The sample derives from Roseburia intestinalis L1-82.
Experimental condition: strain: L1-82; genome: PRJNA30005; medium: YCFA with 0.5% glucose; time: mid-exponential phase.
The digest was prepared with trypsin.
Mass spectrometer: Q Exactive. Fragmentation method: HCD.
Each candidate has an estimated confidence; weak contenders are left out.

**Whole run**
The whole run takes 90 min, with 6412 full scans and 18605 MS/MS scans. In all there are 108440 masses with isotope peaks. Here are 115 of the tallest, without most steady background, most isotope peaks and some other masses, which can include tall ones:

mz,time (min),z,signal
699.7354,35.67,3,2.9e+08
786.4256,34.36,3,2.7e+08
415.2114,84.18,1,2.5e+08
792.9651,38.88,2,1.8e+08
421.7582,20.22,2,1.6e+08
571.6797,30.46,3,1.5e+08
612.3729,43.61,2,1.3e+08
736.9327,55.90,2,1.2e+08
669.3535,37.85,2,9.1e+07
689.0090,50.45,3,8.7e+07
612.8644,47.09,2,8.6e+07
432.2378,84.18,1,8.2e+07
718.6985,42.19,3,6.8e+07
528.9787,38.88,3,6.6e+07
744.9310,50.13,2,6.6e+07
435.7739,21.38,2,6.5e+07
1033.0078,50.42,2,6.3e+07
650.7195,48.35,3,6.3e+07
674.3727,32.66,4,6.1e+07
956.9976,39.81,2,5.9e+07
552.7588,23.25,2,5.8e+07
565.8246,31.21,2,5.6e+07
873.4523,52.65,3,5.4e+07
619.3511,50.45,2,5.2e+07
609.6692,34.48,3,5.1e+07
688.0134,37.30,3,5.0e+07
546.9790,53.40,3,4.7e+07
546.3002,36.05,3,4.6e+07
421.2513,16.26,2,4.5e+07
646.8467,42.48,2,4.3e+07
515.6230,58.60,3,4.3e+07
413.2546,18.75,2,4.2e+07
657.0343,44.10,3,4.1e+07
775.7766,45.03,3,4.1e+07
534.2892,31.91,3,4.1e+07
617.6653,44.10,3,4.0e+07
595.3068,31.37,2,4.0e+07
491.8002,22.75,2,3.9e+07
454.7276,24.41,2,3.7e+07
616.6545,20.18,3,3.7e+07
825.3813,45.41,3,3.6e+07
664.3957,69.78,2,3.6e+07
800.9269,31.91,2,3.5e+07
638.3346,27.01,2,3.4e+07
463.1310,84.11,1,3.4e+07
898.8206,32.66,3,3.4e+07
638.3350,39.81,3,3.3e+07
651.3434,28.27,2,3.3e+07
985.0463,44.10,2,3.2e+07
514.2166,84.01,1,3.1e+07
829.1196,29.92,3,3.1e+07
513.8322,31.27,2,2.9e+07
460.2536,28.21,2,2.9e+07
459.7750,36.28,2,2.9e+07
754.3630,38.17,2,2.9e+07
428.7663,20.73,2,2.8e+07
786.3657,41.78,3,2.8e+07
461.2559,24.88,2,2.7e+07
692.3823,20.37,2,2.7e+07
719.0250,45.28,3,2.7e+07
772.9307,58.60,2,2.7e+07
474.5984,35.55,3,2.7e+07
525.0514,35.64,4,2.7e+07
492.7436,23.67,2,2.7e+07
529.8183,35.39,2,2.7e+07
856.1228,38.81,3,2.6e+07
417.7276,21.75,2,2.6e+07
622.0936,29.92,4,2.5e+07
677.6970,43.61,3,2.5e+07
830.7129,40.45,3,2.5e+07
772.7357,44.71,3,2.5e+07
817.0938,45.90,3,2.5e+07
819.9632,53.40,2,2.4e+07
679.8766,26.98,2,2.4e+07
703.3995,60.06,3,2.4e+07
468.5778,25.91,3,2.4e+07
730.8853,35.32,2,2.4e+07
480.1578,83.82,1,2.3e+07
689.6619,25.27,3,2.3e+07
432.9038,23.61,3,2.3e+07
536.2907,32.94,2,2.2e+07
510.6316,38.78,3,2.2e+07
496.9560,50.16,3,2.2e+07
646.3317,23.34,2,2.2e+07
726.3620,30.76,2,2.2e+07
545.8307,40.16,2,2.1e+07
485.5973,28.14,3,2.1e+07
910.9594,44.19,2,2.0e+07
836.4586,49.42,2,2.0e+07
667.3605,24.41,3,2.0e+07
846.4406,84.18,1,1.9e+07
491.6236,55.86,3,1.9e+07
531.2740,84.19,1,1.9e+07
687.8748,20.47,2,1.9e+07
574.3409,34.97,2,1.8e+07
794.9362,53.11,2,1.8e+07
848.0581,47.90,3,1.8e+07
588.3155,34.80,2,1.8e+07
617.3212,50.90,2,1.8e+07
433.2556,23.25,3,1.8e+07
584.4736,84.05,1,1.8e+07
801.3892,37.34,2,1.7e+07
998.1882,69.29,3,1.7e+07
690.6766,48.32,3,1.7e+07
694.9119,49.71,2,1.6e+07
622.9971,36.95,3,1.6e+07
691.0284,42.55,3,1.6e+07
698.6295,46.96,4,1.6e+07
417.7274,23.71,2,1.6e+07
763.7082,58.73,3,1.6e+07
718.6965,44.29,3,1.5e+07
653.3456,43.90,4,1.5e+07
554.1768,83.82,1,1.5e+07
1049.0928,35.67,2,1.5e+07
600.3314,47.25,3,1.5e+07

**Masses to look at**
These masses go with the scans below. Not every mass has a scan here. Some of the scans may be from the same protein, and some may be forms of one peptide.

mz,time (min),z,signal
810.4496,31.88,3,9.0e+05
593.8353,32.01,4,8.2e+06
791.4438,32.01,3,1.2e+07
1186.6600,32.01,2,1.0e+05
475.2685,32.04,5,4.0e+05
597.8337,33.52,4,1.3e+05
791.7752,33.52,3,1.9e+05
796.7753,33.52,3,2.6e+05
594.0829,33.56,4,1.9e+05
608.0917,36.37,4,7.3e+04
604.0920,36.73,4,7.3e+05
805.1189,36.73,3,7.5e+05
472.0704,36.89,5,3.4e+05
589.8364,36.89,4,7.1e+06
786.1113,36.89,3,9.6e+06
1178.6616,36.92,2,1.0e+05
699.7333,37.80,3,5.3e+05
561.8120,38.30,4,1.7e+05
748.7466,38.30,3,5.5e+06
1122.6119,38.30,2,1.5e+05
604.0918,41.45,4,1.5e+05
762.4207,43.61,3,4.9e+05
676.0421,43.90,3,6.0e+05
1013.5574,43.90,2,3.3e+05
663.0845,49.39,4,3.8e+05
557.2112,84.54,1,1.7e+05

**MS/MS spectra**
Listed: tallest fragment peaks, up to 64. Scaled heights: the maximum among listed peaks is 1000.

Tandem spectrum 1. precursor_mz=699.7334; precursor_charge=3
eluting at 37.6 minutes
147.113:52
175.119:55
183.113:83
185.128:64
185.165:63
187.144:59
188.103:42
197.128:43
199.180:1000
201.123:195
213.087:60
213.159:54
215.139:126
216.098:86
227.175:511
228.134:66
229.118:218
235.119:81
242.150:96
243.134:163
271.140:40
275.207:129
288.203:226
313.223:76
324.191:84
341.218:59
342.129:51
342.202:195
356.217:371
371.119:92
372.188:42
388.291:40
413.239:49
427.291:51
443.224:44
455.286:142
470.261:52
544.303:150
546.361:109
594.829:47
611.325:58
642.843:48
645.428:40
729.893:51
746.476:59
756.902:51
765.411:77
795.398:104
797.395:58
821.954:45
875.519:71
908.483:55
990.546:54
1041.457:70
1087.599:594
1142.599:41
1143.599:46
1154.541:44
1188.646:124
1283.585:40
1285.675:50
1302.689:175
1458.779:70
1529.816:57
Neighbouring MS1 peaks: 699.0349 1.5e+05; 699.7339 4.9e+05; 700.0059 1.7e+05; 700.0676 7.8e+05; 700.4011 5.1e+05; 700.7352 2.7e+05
Proposed peptide: LIEVIAGVNTPDETVSAIKK, 0.99
From: 3-hydroxybutyryl-CoA dehydrogenase (hbd, A0AAQ2UA55)
Explained peaks: 147.113: y1 | 275.207: y2 | 388.291: y3 | 546.361: y5 | 645.428: y6 | 746.476: y7 | 875.519: y8 | 990.546: y9 | 1087.599: y10 | 544.303: y10^2 | 1188.646: y11 | 594.829: y11^2 | 1302.689: y12 | 1458.779: y14 | 729.893: y14^2 | 1529.816: y15 | 765.411: y15^2 | 821.954: y16^2 | 227.175: b2 | 356.217: b3 | 455.286: b4 | 642.843: y12-H2O^2 | 756.902: y15-NH3^2 | 199.180: a2 | 427.291: a4 | 183.113: internal TV-H2O | 185.128: internal IA | 185.165: internal VI-CO | 188.103: internal NT-CO | 201.123: internal TV | 213.087: internal PD | 213.159: internal VI | 215.139: internal IE-CO | 216.098: internal NT | 228.134: internal AGV | 229.118: internal EV | 242.150: internal IAG | 243.134: internal IE | 271.140: internal GVN | 313.223: internal AIK | 324.191: internal IEV-H2O | 341.218: internal VIAG | 342.129: internal PDE | 342.202: internal IEV | 372.188: internal GVNT | 413.239: internal EVIA

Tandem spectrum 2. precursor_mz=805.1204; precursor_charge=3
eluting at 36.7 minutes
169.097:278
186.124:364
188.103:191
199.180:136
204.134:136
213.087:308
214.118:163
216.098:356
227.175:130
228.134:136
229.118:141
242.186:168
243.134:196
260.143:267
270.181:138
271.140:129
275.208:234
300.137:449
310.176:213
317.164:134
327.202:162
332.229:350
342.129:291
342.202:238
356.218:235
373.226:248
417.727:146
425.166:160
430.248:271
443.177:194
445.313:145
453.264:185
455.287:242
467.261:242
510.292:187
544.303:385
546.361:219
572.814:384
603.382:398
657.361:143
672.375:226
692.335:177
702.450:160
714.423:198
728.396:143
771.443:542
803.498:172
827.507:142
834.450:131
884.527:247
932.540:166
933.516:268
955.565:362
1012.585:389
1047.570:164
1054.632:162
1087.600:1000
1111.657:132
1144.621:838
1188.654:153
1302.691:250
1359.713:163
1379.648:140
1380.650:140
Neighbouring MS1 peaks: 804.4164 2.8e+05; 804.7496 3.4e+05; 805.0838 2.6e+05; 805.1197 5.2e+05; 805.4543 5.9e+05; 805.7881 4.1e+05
Proposed peptide: not identified

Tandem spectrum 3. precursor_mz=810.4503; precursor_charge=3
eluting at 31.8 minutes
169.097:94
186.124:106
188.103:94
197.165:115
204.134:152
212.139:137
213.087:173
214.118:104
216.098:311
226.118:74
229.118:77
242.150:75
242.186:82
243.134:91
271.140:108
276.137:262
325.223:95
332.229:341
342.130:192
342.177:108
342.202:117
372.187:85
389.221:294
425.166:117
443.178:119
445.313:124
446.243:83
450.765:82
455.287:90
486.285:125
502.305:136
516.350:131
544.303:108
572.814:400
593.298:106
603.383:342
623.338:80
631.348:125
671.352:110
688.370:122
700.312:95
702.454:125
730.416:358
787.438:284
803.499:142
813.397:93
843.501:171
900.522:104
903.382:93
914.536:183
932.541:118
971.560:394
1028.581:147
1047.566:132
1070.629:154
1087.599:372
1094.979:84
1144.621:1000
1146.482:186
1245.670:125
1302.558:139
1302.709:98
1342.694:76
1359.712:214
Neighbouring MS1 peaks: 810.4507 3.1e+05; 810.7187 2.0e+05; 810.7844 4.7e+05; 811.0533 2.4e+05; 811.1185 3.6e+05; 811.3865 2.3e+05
Proposed peptide: M(+15.99)KLIEVIAGVNTPDETVSAIKK(+57.02), 0.70 or other, 0.30
From: 3-hydroxybutyryl-CoA dehydrogenase (hbd, A0AAQ2UA55), if the peptide is right
Explained peaks: 204.134: y1 | 332.229: y2 | 445.313: y3 | 516.350: y4 | 603.383: y5 | 702.454: y6 | 803.499: y7 | 932.541: y8 | 1047.566: y9 | 1144.621: y10 | 572.814: y10^2 | 1245.670: y11 | 623.338: y11^2 | 1359.712: y12 | 276.137: b2 | 389.221: b3 | 502.305: b4 | 631.348: b5 | 730.416: b6 | 843.501: b7 | 914.536: b8 | 971.560: b9 | 486.285: b9^2 | 1070.629: b10 | 186.124: y1-H2O | 1342.694: y12-NH3 | 671.352: y12-H2O^2 | 212.139: b2-CH4SO | 325.223: b3-CH4SO | 188.103: internal NT-CO | 213.087: internal PD | 214.118: internal VN | 216.098: internal NT | 229.118: internal EV | 242.150: internal IAG | 242.186: internal KL | 243.134: internal IE | 271.140: internal GVN | 342.130: internal PDE | 342.177: internal AGVN | 342.202: internal IEV | 372.187: internal GVNT | 443.178: internal TPDE | 455.287: internal LIEV

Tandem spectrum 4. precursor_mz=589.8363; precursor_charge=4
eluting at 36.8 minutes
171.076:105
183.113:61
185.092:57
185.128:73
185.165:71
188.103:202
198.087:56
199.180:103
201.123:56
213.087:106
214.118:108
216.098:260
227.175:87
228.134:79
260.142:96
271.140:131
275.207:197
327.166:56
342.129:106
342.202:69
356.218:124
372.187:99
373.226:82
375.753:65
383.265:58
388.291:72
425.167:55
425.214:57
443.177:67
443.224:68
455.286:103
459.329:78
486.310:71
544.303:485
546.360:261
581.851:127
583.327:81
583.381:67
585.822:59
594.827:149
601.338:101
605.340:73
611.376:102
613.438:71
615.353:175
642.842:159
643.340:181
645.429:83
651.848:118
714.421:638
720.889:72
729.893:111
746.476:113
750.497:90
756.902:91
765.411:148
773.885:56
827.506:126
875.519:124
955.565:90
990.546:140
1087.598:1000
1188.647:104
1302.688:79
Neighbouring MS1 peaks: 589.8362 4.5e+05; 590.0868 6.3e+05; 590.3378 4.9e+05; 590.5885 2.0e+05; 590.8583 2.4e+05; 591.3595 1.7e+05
Compared with scan 1, the neutral mass is about 259.14 Da heavier. The peaks in common include that scan's y9, y10, y10^2, y11, y11^2, y12, y14^2 and y15^2. Shifted by that mass: that scan's b2 to 486.310 (b4 here), b3 to 615.353 (b5 here), b4 to 714.421 (b6 here).
Proposed peptide: MKLIEVIAGVNTPDETVSAIKK, 0.99
From: 3-hydroxybutyryl-CoA dehydrogenase (hbd, A0AAQ2UA55)
Explained peaks: 275.207: y2 | 388.291: y3 | 459.329: y4 | 546.360: y5 | 645.429: y6 | 746.476: y7 | 875.519: y8 | 990.546: y9 | 1087.598: y10 | 544.303: y10^2 | 1188.647: y11 | 594.827: y11^2 | 1302.688: y12 | 651.848: y12^2 | 729.893: y14^2 | 765.411: y15^2 | 260.142: b2 | 373.226: b3 | 486.310: b4 | 615.353: b5 | 714.421: b6 | 827.506: b7 | 955.565: b9 | 585.822: y11-H2O^2 | 642.842: y12-H2O^2 | 643.340: y12-NH3^2 | 720.889: y14-H2O^2 | 756.902: y15-NH3^2 | 183.113: internal TV-H2O | 185.092: internal PD-CO | 185.128: internal IA | 188.103: internal NT-CO | 198.087: internal NT-H2O | 199.180: internal LI-CO | 201.123: internal TV | 213.087: internal PD | 214.118: internal VN | 216.098: internal NT | 227.175: internal LI | 228.134: internal AGV | 271.140: internal GVN | 342.129: internal PDE | 342.202: internal IEV | 356.218: internal LIE | 372.187: internal GVNT | 443.177: internal TPDE | 455.286: internal LIEV

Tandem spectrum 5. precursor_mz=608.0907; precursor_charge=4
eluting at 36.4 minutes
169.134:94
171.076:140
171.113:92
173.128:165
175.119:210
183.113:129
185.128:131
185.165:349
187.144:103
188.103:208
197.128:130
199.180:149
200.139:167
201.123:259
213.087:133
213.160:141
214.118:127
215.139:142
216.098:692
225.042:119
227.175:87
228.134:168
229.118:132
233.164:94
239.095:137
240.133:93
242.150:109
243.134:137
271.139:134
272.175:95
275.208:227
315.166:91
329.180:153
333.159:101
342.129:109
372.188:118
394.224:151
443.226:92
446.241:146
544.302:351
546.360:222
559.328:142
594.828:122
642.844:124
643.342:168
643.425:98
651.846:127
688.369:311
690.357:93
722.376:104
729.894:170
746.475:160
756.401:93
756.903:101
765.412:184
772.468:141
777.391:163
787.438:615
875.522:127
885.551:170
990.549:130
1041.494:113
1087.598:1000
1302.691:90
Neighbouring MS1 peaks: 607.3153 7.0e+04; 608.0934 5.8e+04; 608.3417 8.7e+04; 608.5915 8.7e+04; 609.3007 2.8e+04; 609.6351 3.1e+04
Relative to scan 4, the neutral mass is about 73.02 Da heavier. The peaks in common include that scan's y9, y10, y10^2, y11^2, y12, y12^2, y14^2 and y15^2. Shifted by that mass: scan 4's b2 to 333.159, b3 to 446.241, b4 to 559.328, b5 to 688.369, b6 to 787.438.
Proposed peptide: (+57.02)-M(+15.99)KLIEVIAGVNTPDETVSAIKK, 0.55 or M(+15.99)K(+57.02)LIEVIAGVNTPDETVSAIKK, 0.20 or other, 0.25
Too few site-determining ions to place the modification firmly.
From: 3-hydroxybutyryl-CoA dehydrogenase (hbd, A0AAQ2UA55), if the peptide is right
Explained peaks, taking the likeliest candidate: 275.208: y2 | 546.360: y5 | 746.475: y7 | 875.522: y8 | 990.549: y9 | 1087.598: y10 | 544.302: y10^2 | 594.828: y11^2 | 1302.691: y12 | 651.846: y12^2 | 729.894: y14^2 | 765.412: y15^2 | 333.159: b2 | 446.241: b3 | 559.328: b4 | 688.369: b5 | 787.438: b6 | 394.224: b6^2 | 642.844: y12-H2O^2 | 756.401: y15-H2O^2 | 756.903: y15-NH3^2 | 173.128: internal TV-CO | 183.113: internal TV-H2O | 185.128: internal IA | 185.165: internal VI-CO | 188.103: internal NT-CO | 199.180: internal LI-CO | 201.123: internal TV | 213.087: internal PD | 213.160: internal VI | 214.118: internal VN | 215.139: internal IE-CO | 216.098: internal NT | 227.175: internal LI | 228.134: internal AGV | 229.118: internal EV | 242.150: internal IAG | 243.134: internal IE | 271.139: internal GVN | 315.166: internal VNT | 342.129: internal PDE | 372.188: internal GVNT | 643.342: y12-H2O^2 iso1

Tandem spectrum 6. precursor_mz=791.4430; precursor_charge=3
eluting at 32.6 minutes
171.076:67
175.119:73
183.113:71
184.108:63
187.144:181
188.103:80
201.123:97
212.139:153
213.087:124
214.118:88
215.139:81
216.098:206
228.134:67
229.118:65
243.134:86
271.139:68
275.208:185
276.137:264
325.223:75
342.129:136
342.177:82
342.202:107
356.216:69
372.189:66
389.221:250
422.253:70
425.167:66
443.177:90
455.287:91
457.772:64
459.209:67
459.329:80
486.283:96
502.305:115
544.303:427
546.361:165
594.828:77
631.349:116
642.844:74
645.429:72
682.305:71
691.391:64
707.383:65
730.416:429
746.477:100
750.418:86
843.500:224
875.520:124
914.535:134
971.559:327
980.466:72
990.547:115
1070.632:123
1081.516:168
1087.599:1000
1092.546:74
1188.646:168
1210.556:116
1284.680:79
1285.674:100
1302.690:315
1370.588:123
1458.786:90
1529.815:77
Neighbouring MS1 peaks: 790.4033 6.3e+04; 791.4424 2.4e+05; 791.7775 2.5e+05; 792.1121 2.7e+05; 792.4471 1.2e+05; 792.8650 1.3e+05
Against scan 4, this peptide measures about 15.99 Da heavier. Recurring here: scan 4's y7, y8, y9, y10, y10^2, y11, y11^2 and y12. Moved by the same mass: that scan's b2 to 276.137, b3 to 389.221, b4 to 502.305, b5 to 631.349, b6 to 730.416.
Proposed peptide: M(+15.99)KLIEVIAGVNTPDETVSAIKK, 0.99
From: 3-hydroxybutyryl-CoA dehydrogenase (hbd, A0AAQ2UA55)
Explained peaks: 275.208: y2 | 459.329: y4 | 546.361: y5 | 645.429: y6 | 746.477: y7 | 875.520: y8 | 990.547: y9 | 1087.599: y10 | 544.303: y10^2 | 1188.646: y11 | 594.828: y11^2 | 1302.690: y12 | 1458.786: y14 | 1529.815: y15 | 276.137: b2 | 389.221: b3 | 502.305: b4 | 631.349: b5 | 730.416: b6 | 843.500: b7 | 422.253: b7^2 | 914.535: b8 | 457.772: b8^2 | 971.559: b9 | 486.283: b9^2 | 1070.632: b10 | 1284.680: y12-H2O | 1285.674: y12-NH3 | 642.844: y12-H2O^2 | 212.139: b2-CH4SO | 325.223: b3-CH4SO | 183.113: internal TV-H2O | 188.103: internal NT-CO | 201.123: internal TV | 213.087: internal PD | 214.118: internal VN | 215.139: internal IE-CO | 216.098: internal NT | 228.134: internal AGV | 229.118: internal EV | 243.134: internal IE | 271.139: internal GVN | 342.129: internal PDE | 342.177: internal AGVN | 342.202: internal IEV | 356.216: internal LIE | 372.189: internal GVNT | 443.177: internal TPDE | 455.287: internal LIEV

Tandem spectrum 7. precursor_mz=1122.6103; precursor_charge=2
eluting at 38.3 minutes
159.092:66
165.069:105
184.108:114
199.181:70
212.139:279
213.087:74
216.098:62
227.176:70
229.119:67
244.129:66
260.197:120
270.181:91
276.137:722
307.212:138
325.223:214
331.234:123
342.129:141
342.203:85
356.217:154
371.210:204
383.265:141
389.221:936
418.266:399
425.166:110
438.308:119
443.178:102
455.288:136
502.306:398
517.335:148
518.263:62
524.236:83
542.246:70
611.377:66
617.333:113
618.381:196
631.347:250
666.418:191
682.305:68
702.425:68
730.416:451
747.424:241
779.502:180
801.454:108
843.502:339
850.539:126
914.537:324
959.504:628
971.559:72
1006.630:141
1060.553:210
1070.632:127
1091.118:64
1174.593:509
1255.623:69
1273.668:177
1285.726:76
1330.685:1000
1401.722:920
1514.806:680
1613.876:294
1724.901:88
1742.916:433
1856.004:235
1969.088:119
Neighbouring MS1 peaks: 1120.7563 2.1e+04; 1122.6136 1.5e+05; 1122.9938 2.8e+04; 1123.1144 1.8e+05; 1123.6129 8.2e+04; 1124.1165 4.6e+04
Relative to scan 6, this peptide measures about 128.10 Da lighter. The peaks in common include scan 6's b3, b4, b5, b6, b7, b8, b9 and b10. Moved by the same mass: that scan's y4 to 331.234 (y3 here), y5 to 418.266 (y4 here), y6 to 517.335 (y5 here), y7 to 618.381 (y6 here), y8 to 747.424 (y7 here).
Proposed peptide: M(+15.99)KLIEVIAGVNTPDETVSAIK, 0.99
From: 3-hydroxybutyryl-CoA dehydrogenase (hbd, A0AAQ2UA55)
Explained peaks: 260.197: y2 | 331.234: y3 | 418.266: y4 | 517.335: y5 | 618.381: y6 | 747.424: y7 | 959.504: y9 | 1060.553: y10 | 1174.593: y11 | 1273.668: y12 | 1330.685: y13 | 1401.722: y14 | 1514.806: y15 | 1613.876: y16 | 1742.916: y17 | 1856.004: y18 | 1969.088: y19 | 276.137: b2 | 389.221: b3 | 502.306: b4 | 631.347: b5 | 730.416: b6 | 843.502: b7 | 914.537: b8 | 971.559: b9 | 1070.632: b10 | 1285.726: b12 | 1724.901: y17-H2O | 212.139: b2-CH4SO | 325.223: b3-CH4SO | 371.210: b3-H2O | 438.308: b4-CH4SO | 666.418: b6-CH4SO | 779.502: b7-CH4SO | 850.539: b8-CH4SO | 1006.630: b10-CH4SO | 702.425: a6 | 199.181: internal LI-CO | 213.087: internal PD | 216.098: internal NT | 227.176: internal LI | 229.119: internal EV | 342.129: internal PDE | 342.203: internal IEV | 356.217: internal LIE | 443.178: internal TPDE | 455.288: internal LIEV | 542.246: internal PDETV

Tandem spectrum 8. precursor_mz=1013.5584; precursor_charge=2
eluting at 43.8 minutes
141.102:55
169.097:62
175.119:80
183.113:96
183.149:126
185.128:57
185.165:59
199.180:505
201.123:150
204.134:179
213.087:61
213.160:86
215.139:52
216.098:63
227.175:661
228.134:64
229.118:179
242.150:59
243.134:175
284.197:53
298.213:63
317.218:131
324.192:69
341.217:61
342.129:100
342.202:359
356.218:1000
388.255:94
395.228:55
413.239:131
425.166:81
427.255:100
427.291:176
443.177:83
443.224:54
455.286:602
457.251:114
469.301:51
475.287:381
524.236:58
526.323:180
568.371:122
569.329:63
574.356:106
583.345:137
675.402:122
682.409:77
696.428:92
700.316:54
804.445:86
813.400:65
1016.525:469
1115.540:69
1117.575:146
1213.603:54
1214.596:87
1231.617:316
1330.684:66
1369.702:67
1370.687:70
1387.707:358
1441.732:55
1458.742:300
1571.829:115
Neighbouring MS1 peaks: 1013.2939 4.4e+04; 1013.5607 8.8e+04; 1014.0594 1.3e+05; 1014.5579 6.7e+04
Proposed peptide: none found

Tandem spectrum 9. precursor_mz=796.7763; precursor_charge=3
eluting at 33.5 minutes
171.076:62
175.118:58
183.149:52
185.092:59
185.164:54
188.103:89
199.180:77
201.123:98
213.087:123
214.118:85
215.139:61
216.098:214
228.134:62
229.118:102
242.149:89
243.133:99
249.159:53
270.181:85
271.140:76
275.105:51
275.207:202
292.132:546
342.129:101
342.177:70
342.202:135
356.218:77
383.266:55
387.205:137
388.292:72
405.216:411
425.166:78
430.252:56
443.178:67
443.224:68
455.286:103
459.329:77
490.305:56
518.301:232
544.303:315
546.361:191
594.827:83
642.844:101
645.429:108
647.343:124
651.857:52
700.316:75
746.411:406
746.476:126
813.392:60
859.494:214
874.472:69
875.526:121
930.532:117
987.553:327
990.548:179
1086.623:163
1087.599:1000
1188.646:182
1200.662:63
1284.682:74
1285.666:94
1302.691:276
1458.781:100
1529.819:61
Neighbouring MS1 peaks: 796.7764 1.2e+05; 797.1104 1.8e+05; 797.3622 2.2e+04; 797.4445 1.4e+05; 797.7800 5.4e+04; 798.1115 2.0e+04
Relative to scan 4, the neutral mass is about 31.99 Da heavier. Recurring here: that scan's y7, y8, y9, y10, y10^2, y11, y11^2 and y12. Moved by the same mass: scan 4's b2 to 292.132, b3 to 405.216, b4 to 518.301, b5 to 647.343, b6 to 746.411.
Proposed peptide: M(+31.99)KLIEVIAGVNTPDETVSAIKK, 0.90
From: 3-hydroxybutyryl-CoA dehydrogenase (hbd, A0AAQ2UA55)
Explained peaks: 275.207: y2 | 388.292: y3 | 459.329: y4 | 546.361: y5 | 645.429: y6 | 746.476: y7 | 875.526: y8 | 990.548: y9 | 1087.599: y10 | 544.303: y10^2 | 1188.646: y11 | 594.827: y11^2 | 1302.691: y12 | 1458.781: y14 | 1529.819: y15 | 292.132: b2 | 405.216: b3 | 518.301: b4 | 647.343: b5 | 746.411: b6 | 859.494: b7 | 430.252: b7^2 | 930.532: b8 | 987.553: b9 | 1086.623: b10 | 1200.662: b11 | 1285.666: y12-NH3 | 275.105: b2-NH3 | 387.205: b3-H2O | 1284.682: b12-NH3 | 642.844: b12-NH3^2 | 490.305: a4 | 185.092: internal PD-CO | 188.103: internal NT-CO | 201.123: internal TV | 213.087: internal PD | 214.118: internal VN | 215.139: internal IE-CO | 216.098: internal NT | 228.134: internal AGV | 229.118: internal EV | 242.149: internal IAG | 243.133: internal IE | 271.140: internal GVN | 342.129: internal PDE | 342.177: internal AGVN | 342.202: internal IEV | 356.218: internal LIE | 443.178: internal TPDE | 455.286: internal LIEV

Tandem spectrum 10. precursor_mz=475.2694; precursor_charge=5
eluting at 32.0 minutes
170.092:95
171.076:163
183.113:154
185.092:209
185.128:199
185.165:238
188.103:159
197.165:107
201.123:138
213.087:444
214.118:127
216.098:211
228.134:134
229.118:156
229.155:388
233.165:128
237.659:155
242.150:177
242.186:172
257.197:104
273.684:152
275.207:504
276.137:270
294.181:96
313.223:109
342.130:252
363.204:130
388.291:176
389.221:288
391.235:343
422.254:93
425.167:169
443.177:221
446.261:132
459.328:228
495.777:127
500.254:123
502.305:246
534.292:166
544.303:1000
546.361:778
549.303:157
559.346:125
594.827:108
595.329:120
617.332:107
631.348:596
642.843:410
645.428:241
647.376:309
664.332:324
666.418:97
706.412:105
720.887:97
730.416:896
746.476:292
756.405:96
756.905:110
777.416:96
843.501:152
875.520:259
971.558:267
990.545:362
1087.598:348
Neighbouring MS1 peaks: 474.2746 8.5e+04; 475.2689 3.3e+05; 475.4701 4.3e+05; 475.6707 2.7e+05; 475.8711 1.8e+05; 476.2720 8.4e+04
Same neutral mass as scan 6, in a different charge state. The peaks in common include scan 6's y5, y6, y7, y8, y9, y10, y10^2 and y11^2.
Proposed peptide: M(+15.99)KLIEVIAGVNTPDETVSAIKK, 0.99
From: 3-hydroxybutyryl-CoA dehydrogenase (hbd, A0AAQ2UA55)
Explained peaks: 275.207: y2 | 388.291: y3 | 459.328: y4 | 546.361: y5 | 273.684: y5^2 | 645.428: y6 | 746.476: y7 | 875.520: y8 | 990.545: y9 | 495.777: y9^2 | 1087.598: y10 | 544.303: y10^2 | 363.204: y10^3 | 594.827: y11^2 | 276.137: b2 | 389.221: b3 | 502.305: b4 | 631.348: b5 | 730.416: b6 | 843.501: b7 | 422.254: b7^2 | 971.558: b9 | 257.197: y2-H2O | 642.843: y12-H2O^2 | 720.887: y14-H2O^2 | 756.405: y15-H2O^2 | 756.905: y15-NH3^2 | 666.418: b6-CH4SO | 183.113: internal TV-H2O | 185.092: internal PD-CO | 185.128: internal IA | 188.103: internal NT-CO | 201.123: internal TV | 213.087: internal PD | 214.118: internal VN | 216.098: internal NT | 228.134: internal AGV | 229.118: internal EV | 242.150: internal IAG | 242.186: internal KL | 342.130: internal PDE | 443.177: internal TPDE | 595.329: y11^2 iso1
Probably co-isolated: AKLTTAEFIDAIK [z=3] - 313.223: b3 | 446.261: y4 | 559.346: y5 | 706.412: y6

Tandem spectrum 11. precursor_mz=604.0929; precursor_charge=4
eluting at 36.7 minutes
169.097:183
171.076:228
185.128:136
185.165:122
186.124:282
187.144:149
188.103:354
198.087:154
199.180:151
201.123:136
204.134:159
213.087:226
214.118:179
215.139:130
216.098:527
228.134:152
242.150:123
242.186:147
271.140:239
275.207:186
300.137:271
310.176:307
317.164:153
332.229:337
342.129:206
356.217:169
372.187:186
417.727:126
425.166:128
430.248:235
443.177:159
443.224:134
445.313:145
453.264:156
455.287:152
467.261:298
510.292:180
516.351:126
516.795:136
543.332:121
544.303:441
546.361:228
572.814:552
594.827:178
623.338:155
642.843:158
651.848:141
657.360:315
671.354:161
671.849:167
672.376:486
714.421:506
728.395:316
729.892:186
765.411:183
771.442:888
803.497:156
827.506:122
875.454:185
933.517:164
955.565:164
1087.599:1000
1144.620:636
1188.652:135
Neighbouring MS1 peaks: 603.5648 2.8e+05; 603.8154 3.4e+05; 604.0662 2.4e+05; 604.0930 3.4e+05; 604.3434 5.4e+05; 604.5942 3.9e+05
Proposed peptide: (+57.02)-MKLIEVIAGVNTPDETVSAIKK, 0.40 or MK(+57.02)LIEVIAGVNTPDETVSAIKK, 0.30 or other, 0.30
Too few site-determining ions to place the modification firmly.
From: 3-hydroxybutyryl-CoA dehydrogenase (hbd, A0AAQ2UA55), if the peptide is right
Explained peaks, taking the likeliest candidate: 275.207: y2 | 546.361: y5 | 1087.599: y10 | 544.303: y10^2 | 1188.652: y11 | 594.827: y11^2 | 651.848: y12^2 | 729.892: y14^2 | 765.411: y15^2 | 317.164: b2 | 430.248: b3 | 543.332: b4 | 672.376: b5 | 771.442: b6 | 955.565: b8 | 642.843: y12-H2O^2 | 300.137: b2-NH3 | 228.134: internal AGV | 242.150: internal IAG | 271.140: internal GVN | 342.129: internal PDE | 356.217: internal LIE | 372.187: internal GVNT | 443.177: internal TPDE | 455.287: internal LIEV

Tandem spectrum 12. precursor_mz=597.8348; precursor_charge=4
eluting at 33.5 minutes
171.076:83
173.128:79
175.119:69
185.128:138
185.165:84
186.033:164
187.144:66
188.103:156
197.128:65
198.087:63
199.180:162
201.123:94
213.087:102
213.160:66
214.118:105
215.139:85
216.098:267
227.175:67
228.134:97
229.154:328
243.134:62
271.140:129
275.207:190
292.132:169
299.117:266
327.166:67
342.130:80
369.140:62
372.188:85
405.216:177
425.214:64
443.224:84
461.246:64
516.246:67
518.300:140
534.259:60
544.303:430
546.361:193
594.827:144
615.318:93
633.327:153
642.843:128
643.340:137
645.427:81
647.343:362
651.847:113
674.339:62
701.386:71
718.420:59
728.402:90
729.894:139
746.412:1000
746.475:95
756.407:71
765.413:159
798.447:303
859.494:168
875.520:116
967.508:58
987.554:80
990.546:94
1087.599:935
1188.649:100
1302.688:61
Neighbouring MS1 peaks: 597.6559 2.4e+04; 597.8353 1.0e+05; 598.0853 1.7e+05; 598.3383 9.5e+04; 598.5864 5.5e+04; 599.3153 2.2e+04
The same neutral mass as scan 9, at another charge and at about the same time. The peaks in common include that scan's y7, y8, y9, y10, y10^2, y11, y11^2 and y12.
Proposed peptide: M(+31.99)KLIEVIAGVNTPDETVSAIKK, 0.90
From: 3-hydroxybutyryl-CoA dehydrogenase (hbd, A0AAQ2UA55)
Explained peaks: 275.207: y2 | 546.361: y5 | 645.427: y6 | 746.475: y7 | 875.520: y8 | 990.546: y9 | 1087.599: y10 | 544.303: y10^2 | 1188.649: y11 | 594.827: y11^2 | 1302.688: y12 | 651.847: y12^2 | 701.386: y13^2 | 729.894: y14^2 | 765.413: y15^2 | 292.132: b2 | 405.216: b3 | 518.300: b4 | 647.343: b5 | 746.412: b6 | 859.494: b7 | 987.554: b9 | 643.340: y12-NH3^2 | 756.407: y15-H2O^2 | 728.402: b6-H2O | 642.843: b12-NH3^2 | 718.420: a6 | 173.128: internal TV-CO | 185.128: internal IA | 185.165: internal VI-CO | 188.103: internal NT-CO | 198.087: internal NT-H2O | 199.180: internal LI-CO | 201.123: internal TV | 213.087: internal PD | 213.160: internal VI | 214.118: internal VN | 215.139: internal IE-CO | 216.098: internal NT | 227.175: internal LI | 228.134: internal AGV | 243.134: internal IE | 271.140: internal GVN | 342.130: internal PDE | 372.188: internal GVNT

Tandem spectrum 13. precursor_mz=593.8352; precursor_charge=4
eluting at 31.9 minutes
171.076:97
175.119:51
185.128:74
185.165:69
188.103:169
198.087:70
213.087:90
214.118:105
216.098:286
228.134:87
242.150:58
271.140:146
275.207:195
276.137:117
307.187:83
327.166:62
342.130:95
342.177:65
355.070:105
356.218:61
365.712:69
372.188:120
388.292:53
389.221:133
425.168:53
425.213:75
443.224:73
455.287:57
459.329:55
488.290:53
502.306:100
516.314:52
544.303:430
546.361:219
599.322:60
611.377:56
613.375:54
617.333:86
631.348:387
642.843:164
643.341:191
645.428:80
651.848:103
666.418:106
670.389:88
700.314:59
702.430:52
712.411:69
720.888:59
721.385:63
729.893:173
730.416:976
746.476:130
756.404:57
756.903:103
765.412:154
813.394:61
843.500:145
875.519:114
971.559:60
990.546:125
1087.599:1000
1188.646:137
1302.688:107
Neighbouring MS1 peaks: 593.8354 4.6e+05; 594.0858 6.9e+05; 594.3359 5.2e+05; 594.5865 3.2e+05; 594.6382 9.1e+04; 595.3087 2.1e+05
The same neutral mass as scan 10, at another charge and at about the same time. Shared peaks include scan 10's y4, y5, y6, y7, y8, y9, y10 and y10^2.
Proposed peptide: M(+15.99)KLIEVIAGVNTPDETVSAIKK, 0.99
From: 3-hydroxybutyryl-CoA dehydrogenase (hbd, A0AAQ2UA55)
Explained peaks: 275.207: y2 | 388.292: y3 | 459.329: y4 | 546.361: y5 | 645.428: y6 | 746.476: y7 | 875.519: y8 | 990.546: y9 | 1087.599: y10 | 544.303: y10^2 | 1188.646: y11 | 1302.688: y12 | 651.848: y12^2 | 729.893: y14^2 | 765.412: y15^2 | 276.137: b2 | 389.221: b3 | 502.306: b4 | 631.348: b5 | 730.416: b6 | 365.712: b6^2 | 843.500: b7 | 971.559: b9 | 642.843: y12-H2O^2 | 643.341: y12-NH3^2 | 720.888: y14-H2O^2 | 721.385: y14-NH3^2 | 756.404: y15-H2O^2 | 756.903: y15-NH3^2 | 666.418: b6-CH4SO | 712.411: b6-H2O | 185.128: internal IA | 188.103: internal NT-CO | 198.087: internal NT-H2O | 213.087: internal PD | 214.118: internal VN | 216.098: internal NT | 228.134: internal AGV | 242.150: internal IAG | 271.140: internal GVN | 342.130: internal PDE | 342.177: internal AGVN | 356.218: internal LIE | 372.188: internal GVNT | 455.287: internal LIEV

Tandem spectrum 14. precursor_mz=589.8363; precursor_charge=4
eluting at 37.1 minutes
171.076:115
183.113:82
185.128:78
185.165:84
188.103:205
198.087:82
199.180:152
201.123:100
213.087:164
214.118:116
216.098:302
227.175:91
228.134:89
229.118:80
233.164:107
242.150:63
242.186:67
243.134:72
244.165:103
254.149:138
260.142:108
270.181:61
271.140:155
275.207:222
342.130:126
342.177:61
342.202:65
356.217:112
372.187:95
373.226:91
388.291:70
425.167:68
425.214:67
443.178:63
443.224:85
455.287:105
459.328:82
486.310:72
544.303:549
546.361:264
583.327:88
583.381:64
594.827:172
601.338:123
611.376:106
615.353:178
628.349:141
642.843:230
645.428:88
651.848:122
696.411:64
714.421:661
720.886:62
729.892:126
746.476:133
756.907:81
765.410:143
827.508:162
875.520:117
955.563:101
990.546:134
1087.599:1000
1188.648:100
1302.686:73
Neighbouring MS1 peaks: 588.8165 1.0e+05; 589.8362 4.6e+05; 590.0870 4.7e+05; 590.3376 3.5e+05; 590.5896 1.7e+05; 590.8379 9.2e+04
Same precursor as scan 4 and at about the same time. Recurring here: that scan's y10, y10^2, y11, y11^2, y12, y12^2, y14^2 and y15^2.
Proposed peptide: MKLIEVIAGVNTPDETVSAIKK, 0.99
From: 3-hydroxybutyryl-CoA dehydrogenase (hbd, A0AAQ2UA55)
Explained peaks: 275.207: y2 | 388.291: y3 | 459.328: y4 | 546.361: y5 | 645.428: y6 | 746.476: y7 | 875.520: y8 | 990.546: y9 | 1087.599: y10 | 544.303: y10^2 | 1188.648: y11 | 594.827: y11^2 | 1302.686: y12 | 651.848: y12^2 | 729.892: y14^2 | 765.410: y15^2 | 260.142: b2 | 373.226: b3 | 486.310: b4 | 615.353: b5 | 714.421: b6 | 827.508: b7 | 955.563: b9 | 642.843: y12-H2O^2 | 720.886: y14-H2O^2 | 696.411: b6-H2O | 183.113: internal TV-H2O | 185.128: internal IA | 188.103: internal NT-CO | 198.087: internal NT-H2O | 199.180: internal LI-CO | 201.123: internal TV | 213.087: internal PD | 214.118: internal VN | 216.098: internal NT | 227.175: internal LI | 228.134: internal AGV | 229.118: internal EV | 242.150: internal IAG | 242.186: internal KL | 243.134: internal IE | 271.140: internal GVN | 342.130: internal PDE | 342.177: internal AGVN | 342.202: internal IEV | 356.217: internal LIE | 372.187: internal GVNT | 443.178: internal TPDE | 455.287: internal LIEV

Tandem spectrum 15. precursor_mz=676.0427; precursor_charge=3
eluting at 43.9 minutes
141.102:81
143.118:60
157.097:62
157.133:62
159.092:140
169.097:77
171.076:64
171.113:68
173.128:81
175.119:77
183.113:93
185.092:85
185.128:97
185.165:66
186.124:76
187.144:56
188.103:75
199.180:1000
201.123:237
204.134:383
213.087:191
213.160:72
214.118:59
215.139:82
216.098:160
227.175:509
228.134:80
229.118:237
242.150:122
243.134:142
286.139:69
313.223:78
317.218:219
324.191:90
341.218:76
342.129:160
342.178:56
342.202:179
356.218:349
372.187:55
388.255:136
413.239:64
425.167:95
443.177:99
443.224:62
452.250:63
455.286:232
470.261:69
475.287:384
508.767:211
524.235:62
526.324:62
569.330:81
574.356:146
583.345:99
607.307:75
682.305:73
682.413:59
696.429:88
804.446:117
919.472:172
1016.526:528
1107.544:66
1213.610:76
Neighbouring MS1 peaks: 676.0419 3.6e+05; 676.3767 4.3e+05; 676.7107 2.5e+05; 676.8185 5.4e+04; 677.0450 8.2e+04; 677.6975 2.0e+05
Proposed peptide: none found

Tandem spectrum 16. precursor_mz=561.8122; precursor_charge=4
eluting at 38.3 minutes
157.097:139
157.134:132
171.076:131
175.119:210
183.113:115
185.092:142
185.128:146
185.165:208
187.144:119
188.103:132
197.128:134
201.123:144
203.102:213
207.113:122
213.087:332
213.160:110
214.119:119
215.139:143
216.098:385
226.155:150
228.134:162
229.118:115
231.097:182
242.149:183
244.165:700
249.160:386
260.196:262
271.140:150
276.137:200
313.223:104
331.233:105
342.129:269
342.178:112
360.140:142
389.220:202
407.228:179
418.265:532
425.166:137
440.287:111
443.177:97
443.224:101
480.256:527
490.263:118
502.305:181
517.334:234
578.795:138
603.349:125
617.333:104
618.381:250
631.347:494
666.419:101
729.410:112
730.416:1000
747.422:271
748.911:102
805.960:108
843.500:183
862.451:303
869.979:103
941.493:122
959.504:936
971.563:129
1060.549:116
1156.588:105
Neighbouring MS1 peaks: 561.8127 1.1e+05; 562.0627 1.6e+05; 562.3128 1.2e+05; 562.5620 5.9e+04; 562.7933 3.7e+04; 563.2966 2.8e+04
The same neutral mass as scan 7, in a different charge state and at about the same time. The peaks in common include scan 7's y2, y3, y4, y5, y6, y7, y9 and y10.
Proposed peptide: M(+15.99)KLIEVIAGVNTPDETVSAIK, 0.99
From: 3-hydroxybutyryl-CoA dehydrogenase (hbd, A0AAQ2UA55)
Explained peaks: 260.196: y2 | 331.233: y3 | 418.265: y4 | 517.334: y5 | 618.381: y6 | 747.422: y7 | 862.451: y8 | 959.504: y9 | 480.256: y9^2 | 1060.549: y10 | 276.137: b2 | 389.220: b3 | 502.305: b4 | 631.347: b5 | 730.416: b6 | 843.500: b7 | 971.563: b9 | 313.223: y3-H2O | 201.123: y4-NH3^2 | 729.410: y7-H2O | 941.493: y9-H2O | 1156.588: y11-H2O | 578.795: y11-H2O^2 | 666.419: b6-CH4SO | 603.349: a5 | 157.097: internal GV | 157.134: internal IA-CO | 185.092: internal PD-CO | 185.128: internal IA | 185.165: internal VI-CO | 188.103: internal NT-CO | 203.102: internal ET-CO | 213.087: internal PD | 213.160: internal VI | 214.119: internal VN | 216.098: internal NT | 228.134: internal AGV | 229.118: internal EV | 231.097: internal ET | 242.149: internal IAG | 271.140: internal GVN | 342.129: internal PDE | 342.178: internal AGVN | 443.177: internal TPDE

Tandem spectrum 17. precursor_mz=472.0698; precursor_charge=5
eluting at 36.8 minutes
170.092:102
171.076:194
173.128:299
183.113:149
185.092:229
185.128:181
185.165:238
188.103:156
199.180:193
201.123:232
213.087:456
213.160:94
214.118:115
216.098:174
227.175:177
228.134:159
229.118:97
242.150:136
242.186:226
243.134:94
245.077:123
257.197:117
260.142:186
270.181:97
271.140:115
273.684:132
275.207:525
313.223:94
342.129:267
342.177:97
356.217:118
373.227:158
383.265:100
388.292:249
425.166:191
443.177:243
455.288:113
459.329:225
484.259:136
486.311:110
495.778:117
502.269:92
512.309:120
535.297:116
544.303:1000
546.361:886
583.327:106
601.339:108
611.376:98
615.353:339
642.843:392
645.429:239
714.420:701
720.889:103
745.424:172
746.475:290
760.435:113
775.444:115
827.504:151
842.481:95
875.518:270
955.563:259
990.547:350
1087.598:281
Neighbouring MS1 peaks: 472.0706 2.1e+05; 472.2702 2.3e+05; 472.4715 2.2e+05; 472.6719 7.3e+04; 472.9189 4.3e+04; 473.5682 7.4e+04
The same neutral mass as scan 4, at another charge and at about the same time. The peaks in common include scan 4's y4, y5, y6, y7, y8, y9, y10 and y10^2.
Proposed peptide: MKLIEVIAGVNTPDETVSAIKK, 0.99
From: 3-hydroxybutyryl-CoA dehydrogenase (hbd, A0AAQ2UA55)
Explained peaks: 275.207: y2 | 388.292: y3 | 459.329: y4 | 546.361: y5 | 273.684: y5^2 | 645.429: y6 | 746.475: y7 | 875.518: y8 | 990.547: y9 | 495.778: y9^2 | 1087.598: y10 | 544.303: y10^2 | 260.142: b2 | 373.227: b3 | 486.311: b4 | 615.353: b5 | 714.420: b6 | 827.504: b7 | 955.563: b9 | 257.197: y2-H2O | 535.297: y10-H2O^2 | 642.843: y12-H2O^2 | 720.889: y14-H2O^2 | 173.128: internal TV-CO | 183.113: internal TV-H2O | 185.092: internal PD-CO | 185.128: internal IA | 185.165: internal VI-CO | 188.103: internal NT-CO | 199.180: internal LI-CO | 201.123: internal TV | 213.087: internal PD | 213.160: internal VI | 214.118: internal VN | 216.098: internal NT | 227.175: internal LI | 228.134: internal AGV | 229.118: internal EV | 242.150: internal IAG | 242.186: internal KL | 243.134: internal IE | 245.077: internal DE | 271.140: internal GVN | 313.223: internal AIK | 342.129: internal PDE | 342.177: internal AGVN | 356.217: internal LIE | 443.177: internal TPDE | 455.288: internal LIEV

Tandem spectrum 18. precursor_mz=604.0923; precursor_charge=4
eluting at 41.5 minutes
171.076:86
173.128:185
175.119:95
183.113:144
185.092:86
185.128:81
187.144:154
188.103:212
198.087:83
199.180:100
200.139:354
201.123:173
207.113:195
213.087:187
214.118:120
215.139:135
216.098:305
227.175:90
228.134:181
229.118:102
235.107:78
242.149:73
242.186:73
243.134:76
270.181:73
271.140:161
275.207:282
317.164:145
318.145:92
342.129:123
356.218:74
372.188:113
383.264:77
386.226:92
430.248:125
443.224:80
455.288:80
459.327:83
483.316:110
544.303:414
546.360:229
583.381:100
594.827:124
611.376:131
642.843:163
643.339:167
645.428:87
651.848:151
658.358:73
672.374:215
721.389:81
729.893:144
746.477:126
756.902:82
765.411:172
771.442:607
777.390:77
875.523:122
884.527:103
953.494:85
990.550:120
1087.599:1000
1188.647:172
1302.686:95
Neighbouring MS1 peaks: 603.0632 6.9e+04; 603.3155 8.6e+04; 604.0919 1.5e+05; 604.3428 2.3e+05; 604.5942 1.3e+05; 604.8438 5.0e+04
Proposed peptide: (+57.02)-MKLIEVIAGVNTPDETVSAIKK, 0.45 or MK(+57.02)LIEVIAGVNTPDETVSAIKK, 0.25 or other, 0.30
Too few site-determining ions to place the modification firmly.
From: 3-hydroxybutyryl-CoA dehydrogenase (hbd, A0AAQ2UA55), if the peptide is right
Explained peaks, taking the likeliest candidate: 275.207: y2 | 459.327: y4 | 546.360: y5 | 645.428: y6 | 746.477: y7 | 875.523: y8 | 990.550: y9 | 1087.599: y10 | 544.303: y10^2 | 1188.647: y11 | 594.827: y11^2 | 1302.686: y12 | 651.848: y12^2 | 729.893: y14^2 | 765.411: y15^2 | 317.164: b2 | 430.248: b3 | 672.374: b5 | 771.442: b6 | 386.226: b6^2 | 884.527: b7 | 642.843: y12-H2O^2 | 643.339: y12-NH3^2 | 756.902: y15-NH3^2 | 207.113: b3-NH3^2 | 173.128: internal TV-CO | 183.113: internal TV-H2O | 185.092: internal PD-CO | 185.128: internal IA | 188.103: internal NT-CO | 198.087: internal NT-H2O | 199.180: internal LI-CO | 201.123: internal TV | 213.087: internal PD | 214.118: internal VN | 215.139: internal IE-CO | 216.098: internal NT | 227.175: internal LI | 228.134: internal AGV | 229.118: internal EV | 242.149: internal IAG | 242.186: internal KL | 243.134: internal IE | 271.140: internal GVN | 342.129: internal PDE | 356.218: internal LIE | 372.188: internal GVNT | 455.288: internal LIEV

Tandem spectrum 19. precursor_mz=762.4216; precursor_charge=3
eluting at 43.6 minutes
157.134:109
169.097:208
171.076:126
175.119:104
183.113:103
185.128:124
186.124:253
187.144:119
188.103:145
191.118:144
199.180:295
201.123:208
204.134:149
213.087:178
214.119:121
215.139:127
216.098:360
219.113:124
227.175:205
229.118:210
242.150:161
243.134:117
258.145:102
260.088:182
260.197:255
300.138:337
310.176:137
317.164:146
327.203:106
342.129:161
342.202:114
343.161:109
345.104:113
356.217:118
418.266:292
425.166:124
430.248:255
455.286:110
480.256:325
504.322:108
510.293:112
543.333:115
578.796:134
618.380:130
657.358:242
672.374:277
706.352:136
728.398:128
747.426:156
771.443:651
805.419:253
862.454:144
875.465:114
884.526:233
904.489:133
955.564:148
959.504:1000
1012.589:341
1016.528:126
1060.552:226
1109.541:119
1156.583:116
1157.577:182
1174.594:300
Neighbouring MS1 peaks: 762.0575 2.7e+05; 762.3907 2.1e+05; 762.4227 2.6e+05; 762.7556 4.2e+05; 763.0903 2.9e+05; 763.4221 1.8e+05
Compared with scan 16, the neutral mass is about 41.02 Da heavier. Shared peaks include scan 16's y2, y4, y6, y7, y8, y9, y9^2 and y10. Moved by the same mass: that scan's b2 to 317.164, b3 to 430.248, b4 to 543.333, b5 to 672.374, b6 to 771.443.
Proposed peptide: (+57.02)-MKLIEVIAGVNTPDETVSAIK, 0.55 or MK(+57.02)LIEVIAGVNTPDETVSAIK, 0.15 or other, 0.30
Too few site-determining ions to place the modification firmly.
From: 3-hydroxybutyryl-CoA dehydrogenase (hbd, A0AAQ2UA55), if the peptide is right
Explained peaks, taking the likeliest candidate: 260.197: y2 | 418.266: y4 | 618.380: y6 | 747.426: y7 | 862.454: y8 | 959.504: y9 | 480.256: y9^2 | 1060.552: y10 | 1174.594: y11 | 317.164: b2 | 430.248: b3 | 543.333: b4 | 672.374: b5 | 771.443: b6 | 884.526: b7 | 955.564: b8 | 1012.589: b9 | 201.123: y4-NH3^2 | 1156.583: y11-H2O | 1157.577: y11-NH3 | 578.796: y11-H2O^2 | 300.138: b2-NH3 | 157.134: internal IA-CO | 185.128: internal IA | 186.124: internal VN-CO | 188.103: internal NT-CO | 199.180: internal LI-CO | 213.087: internal PD | 214.119: internal VN | 215.139: internal IE-CO | 216.098: internal NT | 227.175: internal LI | 229.118: internal EV | 242.150: internal IAG | 243.134: internal IE | 258.145: internal VSA | 342.129: internal PDE | 342.202: internal IEV | 356.217: internal LIE | 455.286: internal LIEV

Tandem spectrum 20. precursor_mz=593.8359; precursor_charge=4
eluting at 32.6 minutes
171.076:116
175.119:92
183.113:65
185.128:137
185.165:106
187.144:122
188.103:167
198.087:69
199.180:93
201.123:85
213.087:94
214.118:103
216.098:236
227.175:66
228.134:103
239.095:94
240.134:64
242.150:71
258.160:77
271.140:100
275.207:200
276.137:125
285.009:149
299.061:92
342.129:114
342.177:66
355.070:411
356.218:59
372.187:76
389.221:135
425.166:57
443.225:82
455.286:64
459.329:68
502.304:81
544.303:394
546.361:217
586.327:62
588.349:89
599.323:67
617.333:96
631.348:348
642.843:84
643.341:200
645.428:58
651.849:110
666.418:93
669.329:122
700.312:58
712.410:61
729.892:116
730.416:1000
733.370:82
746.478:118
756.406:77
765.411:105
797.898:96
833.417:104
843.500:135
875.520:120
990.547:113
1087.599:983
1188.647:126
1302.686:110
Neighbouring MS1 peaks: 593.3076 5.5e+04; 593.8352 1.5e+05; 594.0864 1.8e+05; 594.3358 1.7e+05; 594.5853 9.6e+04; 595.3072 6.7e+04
Same precursor as scan 13. Shared peaks include that scan's y9, y10, y10^2, y11, y12, y12^2, y14^2 and y15^2.
Proposed peptide: M(+15.99)KLIEVIAGVNTPDETVSAIKK, 0.99
From: 3-hydroxybutyryl-CoA dehydrogenase (hbd, A0AAQ2UA55)
Explained peaks: 275.207: y2 | 459.329: y4 | 546.361: y5 | 645.428: y6 | 746.478: y7 | 875.520: y8 | 990.547: y9 | 1087.599: y10 | 544.303: y10^2 | 1188.647: y11 | 1302.686: y12 | 651.849: y12^2 | 729.892: y14^2 | 765.411: y15^2 | 276.137: b2 | 389.221: b3 | 502.304: b4 | 631.348: b5 | 730.416: b6 | 843.500: b7 | 642.843: y12-H2O^2 | 643.341: y12-NH3^2 | 756.406: y15-H2O^2 | 666.418: b6-CH4SO | 712.410: b6-H2O | 183.113: internal TV-H2O | 185.128: internal IA | 188.103: internal NT-CO | 198.087: internal NT-H2O | 199.180: internal LI-CO | 201.123: internal TV | 213.087: internal PD | 214.118: internal VN | 216.098: internal NT | 227.175: internal LI | 228.134: internal AGV | 242.150: internal IAG | 271.140: internal GVN | 342.129: internal PDE | 342.177: internal AGVN | 356.218: internal LIE | 372.187: internal GVNT | 455.286: internal LIEV

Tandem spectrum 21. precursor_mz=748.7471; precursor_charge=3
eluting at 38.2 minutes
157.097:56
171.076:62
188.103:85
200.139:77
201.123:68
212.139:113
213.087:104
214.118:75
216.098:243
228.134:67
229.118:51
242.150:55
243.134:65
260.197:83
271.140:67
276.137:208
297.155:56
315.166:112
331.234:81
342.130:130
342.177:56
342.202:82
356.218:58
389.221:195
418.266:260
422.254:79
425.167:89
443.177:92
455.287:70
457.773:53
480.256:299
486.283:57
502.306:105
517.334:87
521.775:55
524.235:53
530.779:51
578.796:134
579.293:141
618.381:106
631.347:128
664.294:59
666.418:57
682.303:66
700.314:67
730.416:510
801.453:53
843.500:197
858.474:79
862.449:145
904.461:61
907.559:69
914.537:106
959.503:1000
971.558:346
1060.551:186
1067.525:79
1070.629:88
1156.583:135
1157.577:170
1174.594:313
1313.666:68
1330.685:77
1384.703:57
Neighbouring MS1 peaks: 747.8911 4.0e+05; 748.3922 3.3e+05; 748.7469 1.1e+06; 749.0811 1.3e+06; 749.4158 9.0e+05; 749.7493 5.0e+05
Same neutral mass as scan 16, at another charge and at about the same time. Recurring here: scan 16's y3, y4, y5, y6, y8, y9, y9^2 and y10.
Proposed peptide: M(+15.99)KLIEVIAGVNTPDETVSAIK, 0.99
From: 3-hydroxybutyryl-CoA dehydrogenase (hbd, A0AAQ2UA55)
Explained peaks: 260.197: y2 | 331.234: y3 | 418.266: y4 | 517.334: y5 | 618.381: y6 | 862.449: y8 | 959.503: y9 | 480.256: y9^2 | 1060.551: y10 | 530.779: y10^2 | 1174.594: y11 | 1330.685: y13 | 276.137: b2 | 389.221: b3 | 502.306: b4 | 631.347: b5 | 730.416: b6 | 843.500: b7 | 422.254: b7^2 | 914.537: b8 | 457.773: b8^2 | 971.558: b9 | 486.283: b9^2 | 1070.629: b10 | 201.123: y4-NH3^2 | 521.775: y10-H2O^2 | 1156.583: y11-H2O | 1157.577: y11-NH3 | 578.796: y11-H2O^2 | 579.293: y11-NH3^2 | 1313.666: y13-NH3 | 1384.703: y14-NH3 | 212.139: b2-CH4SO | 666.418: b6-CH4SO | 907.559: b9-CH4SO | 157.097: internal GV | 188.103: internal NT-CO | 213.087: internal PD | 214.118: internal VN | 216.098: internal NT | 228.134: internal AGV | 229.118: internal EV | 242.150: internal IAG | 243.134: internal IE | 271.140: internal GVN | 297.155: internal VNT-H2O | 315.166: internal VNT | 342.130: internal PDE | 342.177: internal AGVN | 342.202: internal IEV | 356.218: internal LIE | 443.177: internal TPDE | 455.287: internal LIEV

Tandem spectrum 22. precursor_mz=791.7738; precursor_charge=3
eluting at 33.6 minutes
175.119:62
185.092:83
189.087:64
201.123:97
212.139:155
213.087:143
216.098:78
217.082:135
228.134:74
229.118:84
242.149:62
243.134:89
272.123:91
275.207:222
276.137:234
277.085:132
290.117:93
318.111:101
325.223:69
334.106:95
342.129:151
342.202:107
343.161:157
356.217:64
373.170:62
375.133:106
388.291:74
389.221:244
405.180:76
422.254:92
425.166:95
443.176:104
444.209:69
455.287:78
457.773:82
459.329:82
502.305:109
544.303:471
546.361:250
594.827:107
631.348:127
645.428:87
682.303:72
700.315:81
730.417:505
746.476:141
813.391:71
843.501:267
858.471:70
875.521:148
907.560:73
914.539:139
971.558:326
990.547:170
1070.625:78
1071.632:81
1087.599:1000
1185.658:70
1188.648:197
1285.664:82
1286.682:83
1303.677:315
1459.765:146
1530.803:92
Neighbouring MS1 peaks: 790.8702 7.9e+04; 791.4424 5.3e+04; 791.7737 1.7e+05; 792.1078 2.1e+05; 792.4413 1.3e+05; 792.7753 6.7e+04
Compared with scan 20, the neutral mass is about 0.99 Da heavier. Recurring here: scan 20's y5, y6, y7, y8, y9, y10, y10^2 and y11. Shifted by that mass: scan 20's y12 to 1303.677.
Proposed peptide: M(+15.99)KLIEVIAGVN(+0.98)TPDETVSAIKK, 0.99
From: 3-hydroxybutyryl-CoA dehydrogenase (hbd, A0AAQ2UA55)
Explained peaks: 275.207: y2 | 388.291: y3 | 459.329: y4 | 546.361: y5 | 645.428: y6 | 746.476: y7 | 875.521: y8 | 990.547: y9 | 1087.599: y10 | 544.303: y10^2 | 1188.648: y11 | 594.827: y11^2 | 1303.677: y12 | 1459.765: y14 | 1530.803: y15 | 276.137: b2 | 389.221: b3 | 502.305: b4 | 631.348: b5 | 730.417: b6 | 843.501: b7 | 422.254: b7^2 | 914.539: b8 | 457.773: b8^2 | 971.558: b9 | 1070.625: b10 | 1185.658: b11 | 1285.664: y12-H2O | 212.139: b2-CH4SO | 325.223: b3-CH4SO | 907.560: b9-CH4SO | 185.092: internal PD-CO | 189.087: internal N(+0.98)T-CO | 201.123: internal TV | 213.087: internal PD | 217.082: internal N(+0.98)T | 228.134: internal AGV | 229.118: internal EV | 242.149: internal IAG | 243.134: internal IE | 272.123: internal GVN(+0.98) | 342.129: internal PDE | 342.202: internal IEV | 343.161: internal AGVN(+0.98) | 356.217: internal LIE | 373.170: internal GVN(+0.98)T | 443.176: internal TPDE | 455.287: internal LIEV | 1071.632: b10 iso1

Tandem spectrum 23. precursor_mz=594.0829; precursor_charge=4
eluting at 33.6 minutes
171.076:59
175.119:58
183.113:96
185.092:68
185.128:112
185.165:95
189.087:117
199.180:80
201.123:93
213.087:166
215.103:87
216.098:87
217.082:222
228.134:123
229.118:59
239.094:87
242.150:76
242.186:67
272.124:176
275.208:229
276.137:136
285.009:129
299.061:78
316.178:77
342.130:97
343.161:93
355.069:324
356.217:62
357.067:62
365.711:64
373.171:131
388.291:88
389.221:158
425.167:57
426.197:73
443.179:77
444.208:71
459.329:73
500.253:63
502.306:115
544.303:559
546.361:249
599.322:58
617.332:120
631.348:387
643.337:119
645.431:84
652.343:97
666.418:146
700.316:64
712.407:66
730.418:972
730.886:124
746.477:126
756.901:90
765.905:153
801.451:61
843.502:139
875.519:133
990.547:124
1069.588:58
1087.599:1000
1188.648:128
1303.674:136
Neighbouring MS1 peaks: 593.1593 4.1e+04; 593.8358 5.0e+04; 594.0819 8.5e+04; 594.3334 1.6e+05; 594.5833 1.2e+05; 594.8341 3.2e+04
The same neutral mass as scan 22, at another charge and at about the same time. Recurring here: scan 22's y6, y7, y8, y9, y10, y10^2, y11 and y12.
Proposed peptide: M(+15.99)KLIEVIAGVN(+0.98)TPDETVSAIKK, 0.99
From: 3-hydroxybutyryl-CoA dehydrogenase (hbd, A0AAQ2UA55)
Explained peaks: 275.208: y2 | 388.291: y3 | 459.329: y4 | 546.361: y5 | 645.431: y6 | 746.477: y7 | 875.519: y8 | 990.547: y9 | 1087.599: y10 | 544.303: y10^2 | 1188.648: y11 | 1303.674: y12 | 652.343: y12^2 | 765.905: y15^2 | 276.137: b2 | 389.221: b3 | 502.306: b4 | 631.348: b5 | 316.178: b5^2 | 730.418: b6 | 365.711: b6^2 | 843.502: b7 | 1069.588: y10-H2O | 643.337: y12-H2O^2 | 756.901: y15-H2O^2 | 666.418: b6-CH4SO | 712.407: b6-H2O | 183.113: internal TV-H2O | 185.092: internal PD-CO | 185.128: internal IA | 189.087: internal N(+0.98)T-CO | 201.123: internal TV | 213.087: internal PD | 215.103: internal VN(+0.98) | 217.082: internal N(+0.98)T | 228.134: internal AGV | 229.118: internal EV | 242.150: internal IAG | 242.186: internal KL | 272.124: internal GVN(+0.98) | 342.130: internal PDE | 343.161: internal AGVN(+0.98) | 356.217: internal LIE | 373.171: internal GVN(+0.98)T | 443.179: internal TPDE

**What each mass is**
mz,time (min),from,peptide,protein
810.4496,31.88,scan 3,M(+15.99)KLIEVIAGVNTPDETVSAIKK(+57.02) (uncertain),"hbd, if the peptide is right"
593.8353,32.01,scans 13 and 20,M(+15.99)KLIEVIAGVNTPDETVSAIKK,hbd
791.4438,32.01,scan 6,M(+15.99)KLIEVIAGVNTPDETVSAIKK,hbd
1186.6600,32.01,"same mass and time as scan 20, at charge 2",M(+15.99)KLIEVIAGVNTPDETVSAIKK,hbd
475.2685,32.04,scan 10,M(+15.99)KLIEVIAGVNTPDETVSAIKK,hbd
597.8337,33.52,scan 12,M(+31.99)KLIEVIAGVNTPDETVSAIKK,hbd
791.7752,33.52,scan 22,M(+15.99)KLIEVIAGVN(+0.98)TPDETVSAIKK,hbd
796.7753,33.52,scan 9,M(+31.99)KLIEVIAGVNTPDETVSAIKK,hbd
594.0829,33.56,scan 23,M(+15.99)KLIEVIAGVN(+0.98)TPDETVSAIKK,hbd
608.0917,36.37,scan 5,(+57.02)-M(+15.99)KLIEVIAGVNTPDETVSAIKK (uncertain),"hbd, if the peptide is right"
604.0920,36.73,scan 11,(+57.02)-MKLIEVIAGVNTPDETVSAIKK (only a guess),"hbd, if the peptide is right"
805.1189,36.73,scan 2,unassigned,-
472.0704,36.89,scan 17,MKLIEVIAGVNTPDETVSAIKK,hbd
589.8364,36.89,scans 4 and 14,MKLIEVIAGVNTPDETVSAIKK,hbd
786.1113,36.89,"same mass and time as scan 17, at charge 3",MKLIEVIAGVNTPDETVSAIKK,hbd
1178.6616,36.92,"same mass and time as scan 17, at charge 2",MKLIEVIAGVNTPDETVSAIKK,hbd
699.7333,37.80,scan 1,LIEVIAGVNTPDETVSAIKK,hbd
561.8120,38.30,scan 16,M(+15.99)KLIEVIAGVNTPDETVSAIK,hbd
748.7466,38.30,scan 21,M(+15.99)KLIEVIAGVNTPDETVSAIK,hbd
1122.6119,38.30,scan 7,M(+15.99)KLIEVIAGVNTPDETVSAIK,hbd
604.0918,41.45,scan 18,(+57.02)-MKLIEVIAGVNTPDETVSAIKK (only a guess),"hbd, if the peptide is right"
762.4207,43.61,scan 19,(+57.02)-MKLIEVIAGVNTPDETVSAIK (uncertain),"hbd, if the peptide is right"
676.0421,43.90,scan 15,unassigned,-
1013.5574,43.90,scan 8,unassigned,-
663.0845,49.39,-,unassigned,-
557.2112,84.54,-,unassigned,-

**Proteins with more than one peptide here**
- Scans 1, 4, 6, 7, 9, 10, 12, 13, 14, 16, 17, 20, 21, 22 and 23: 3 peptides of 3-hydroxybutyryl-CoA dehydrogenase (hbd, A0AAQ2UA55). These scans cover residues 144-165 of its 290 residues. Scans 3, 5, 11, 18 and 19 may belong here too.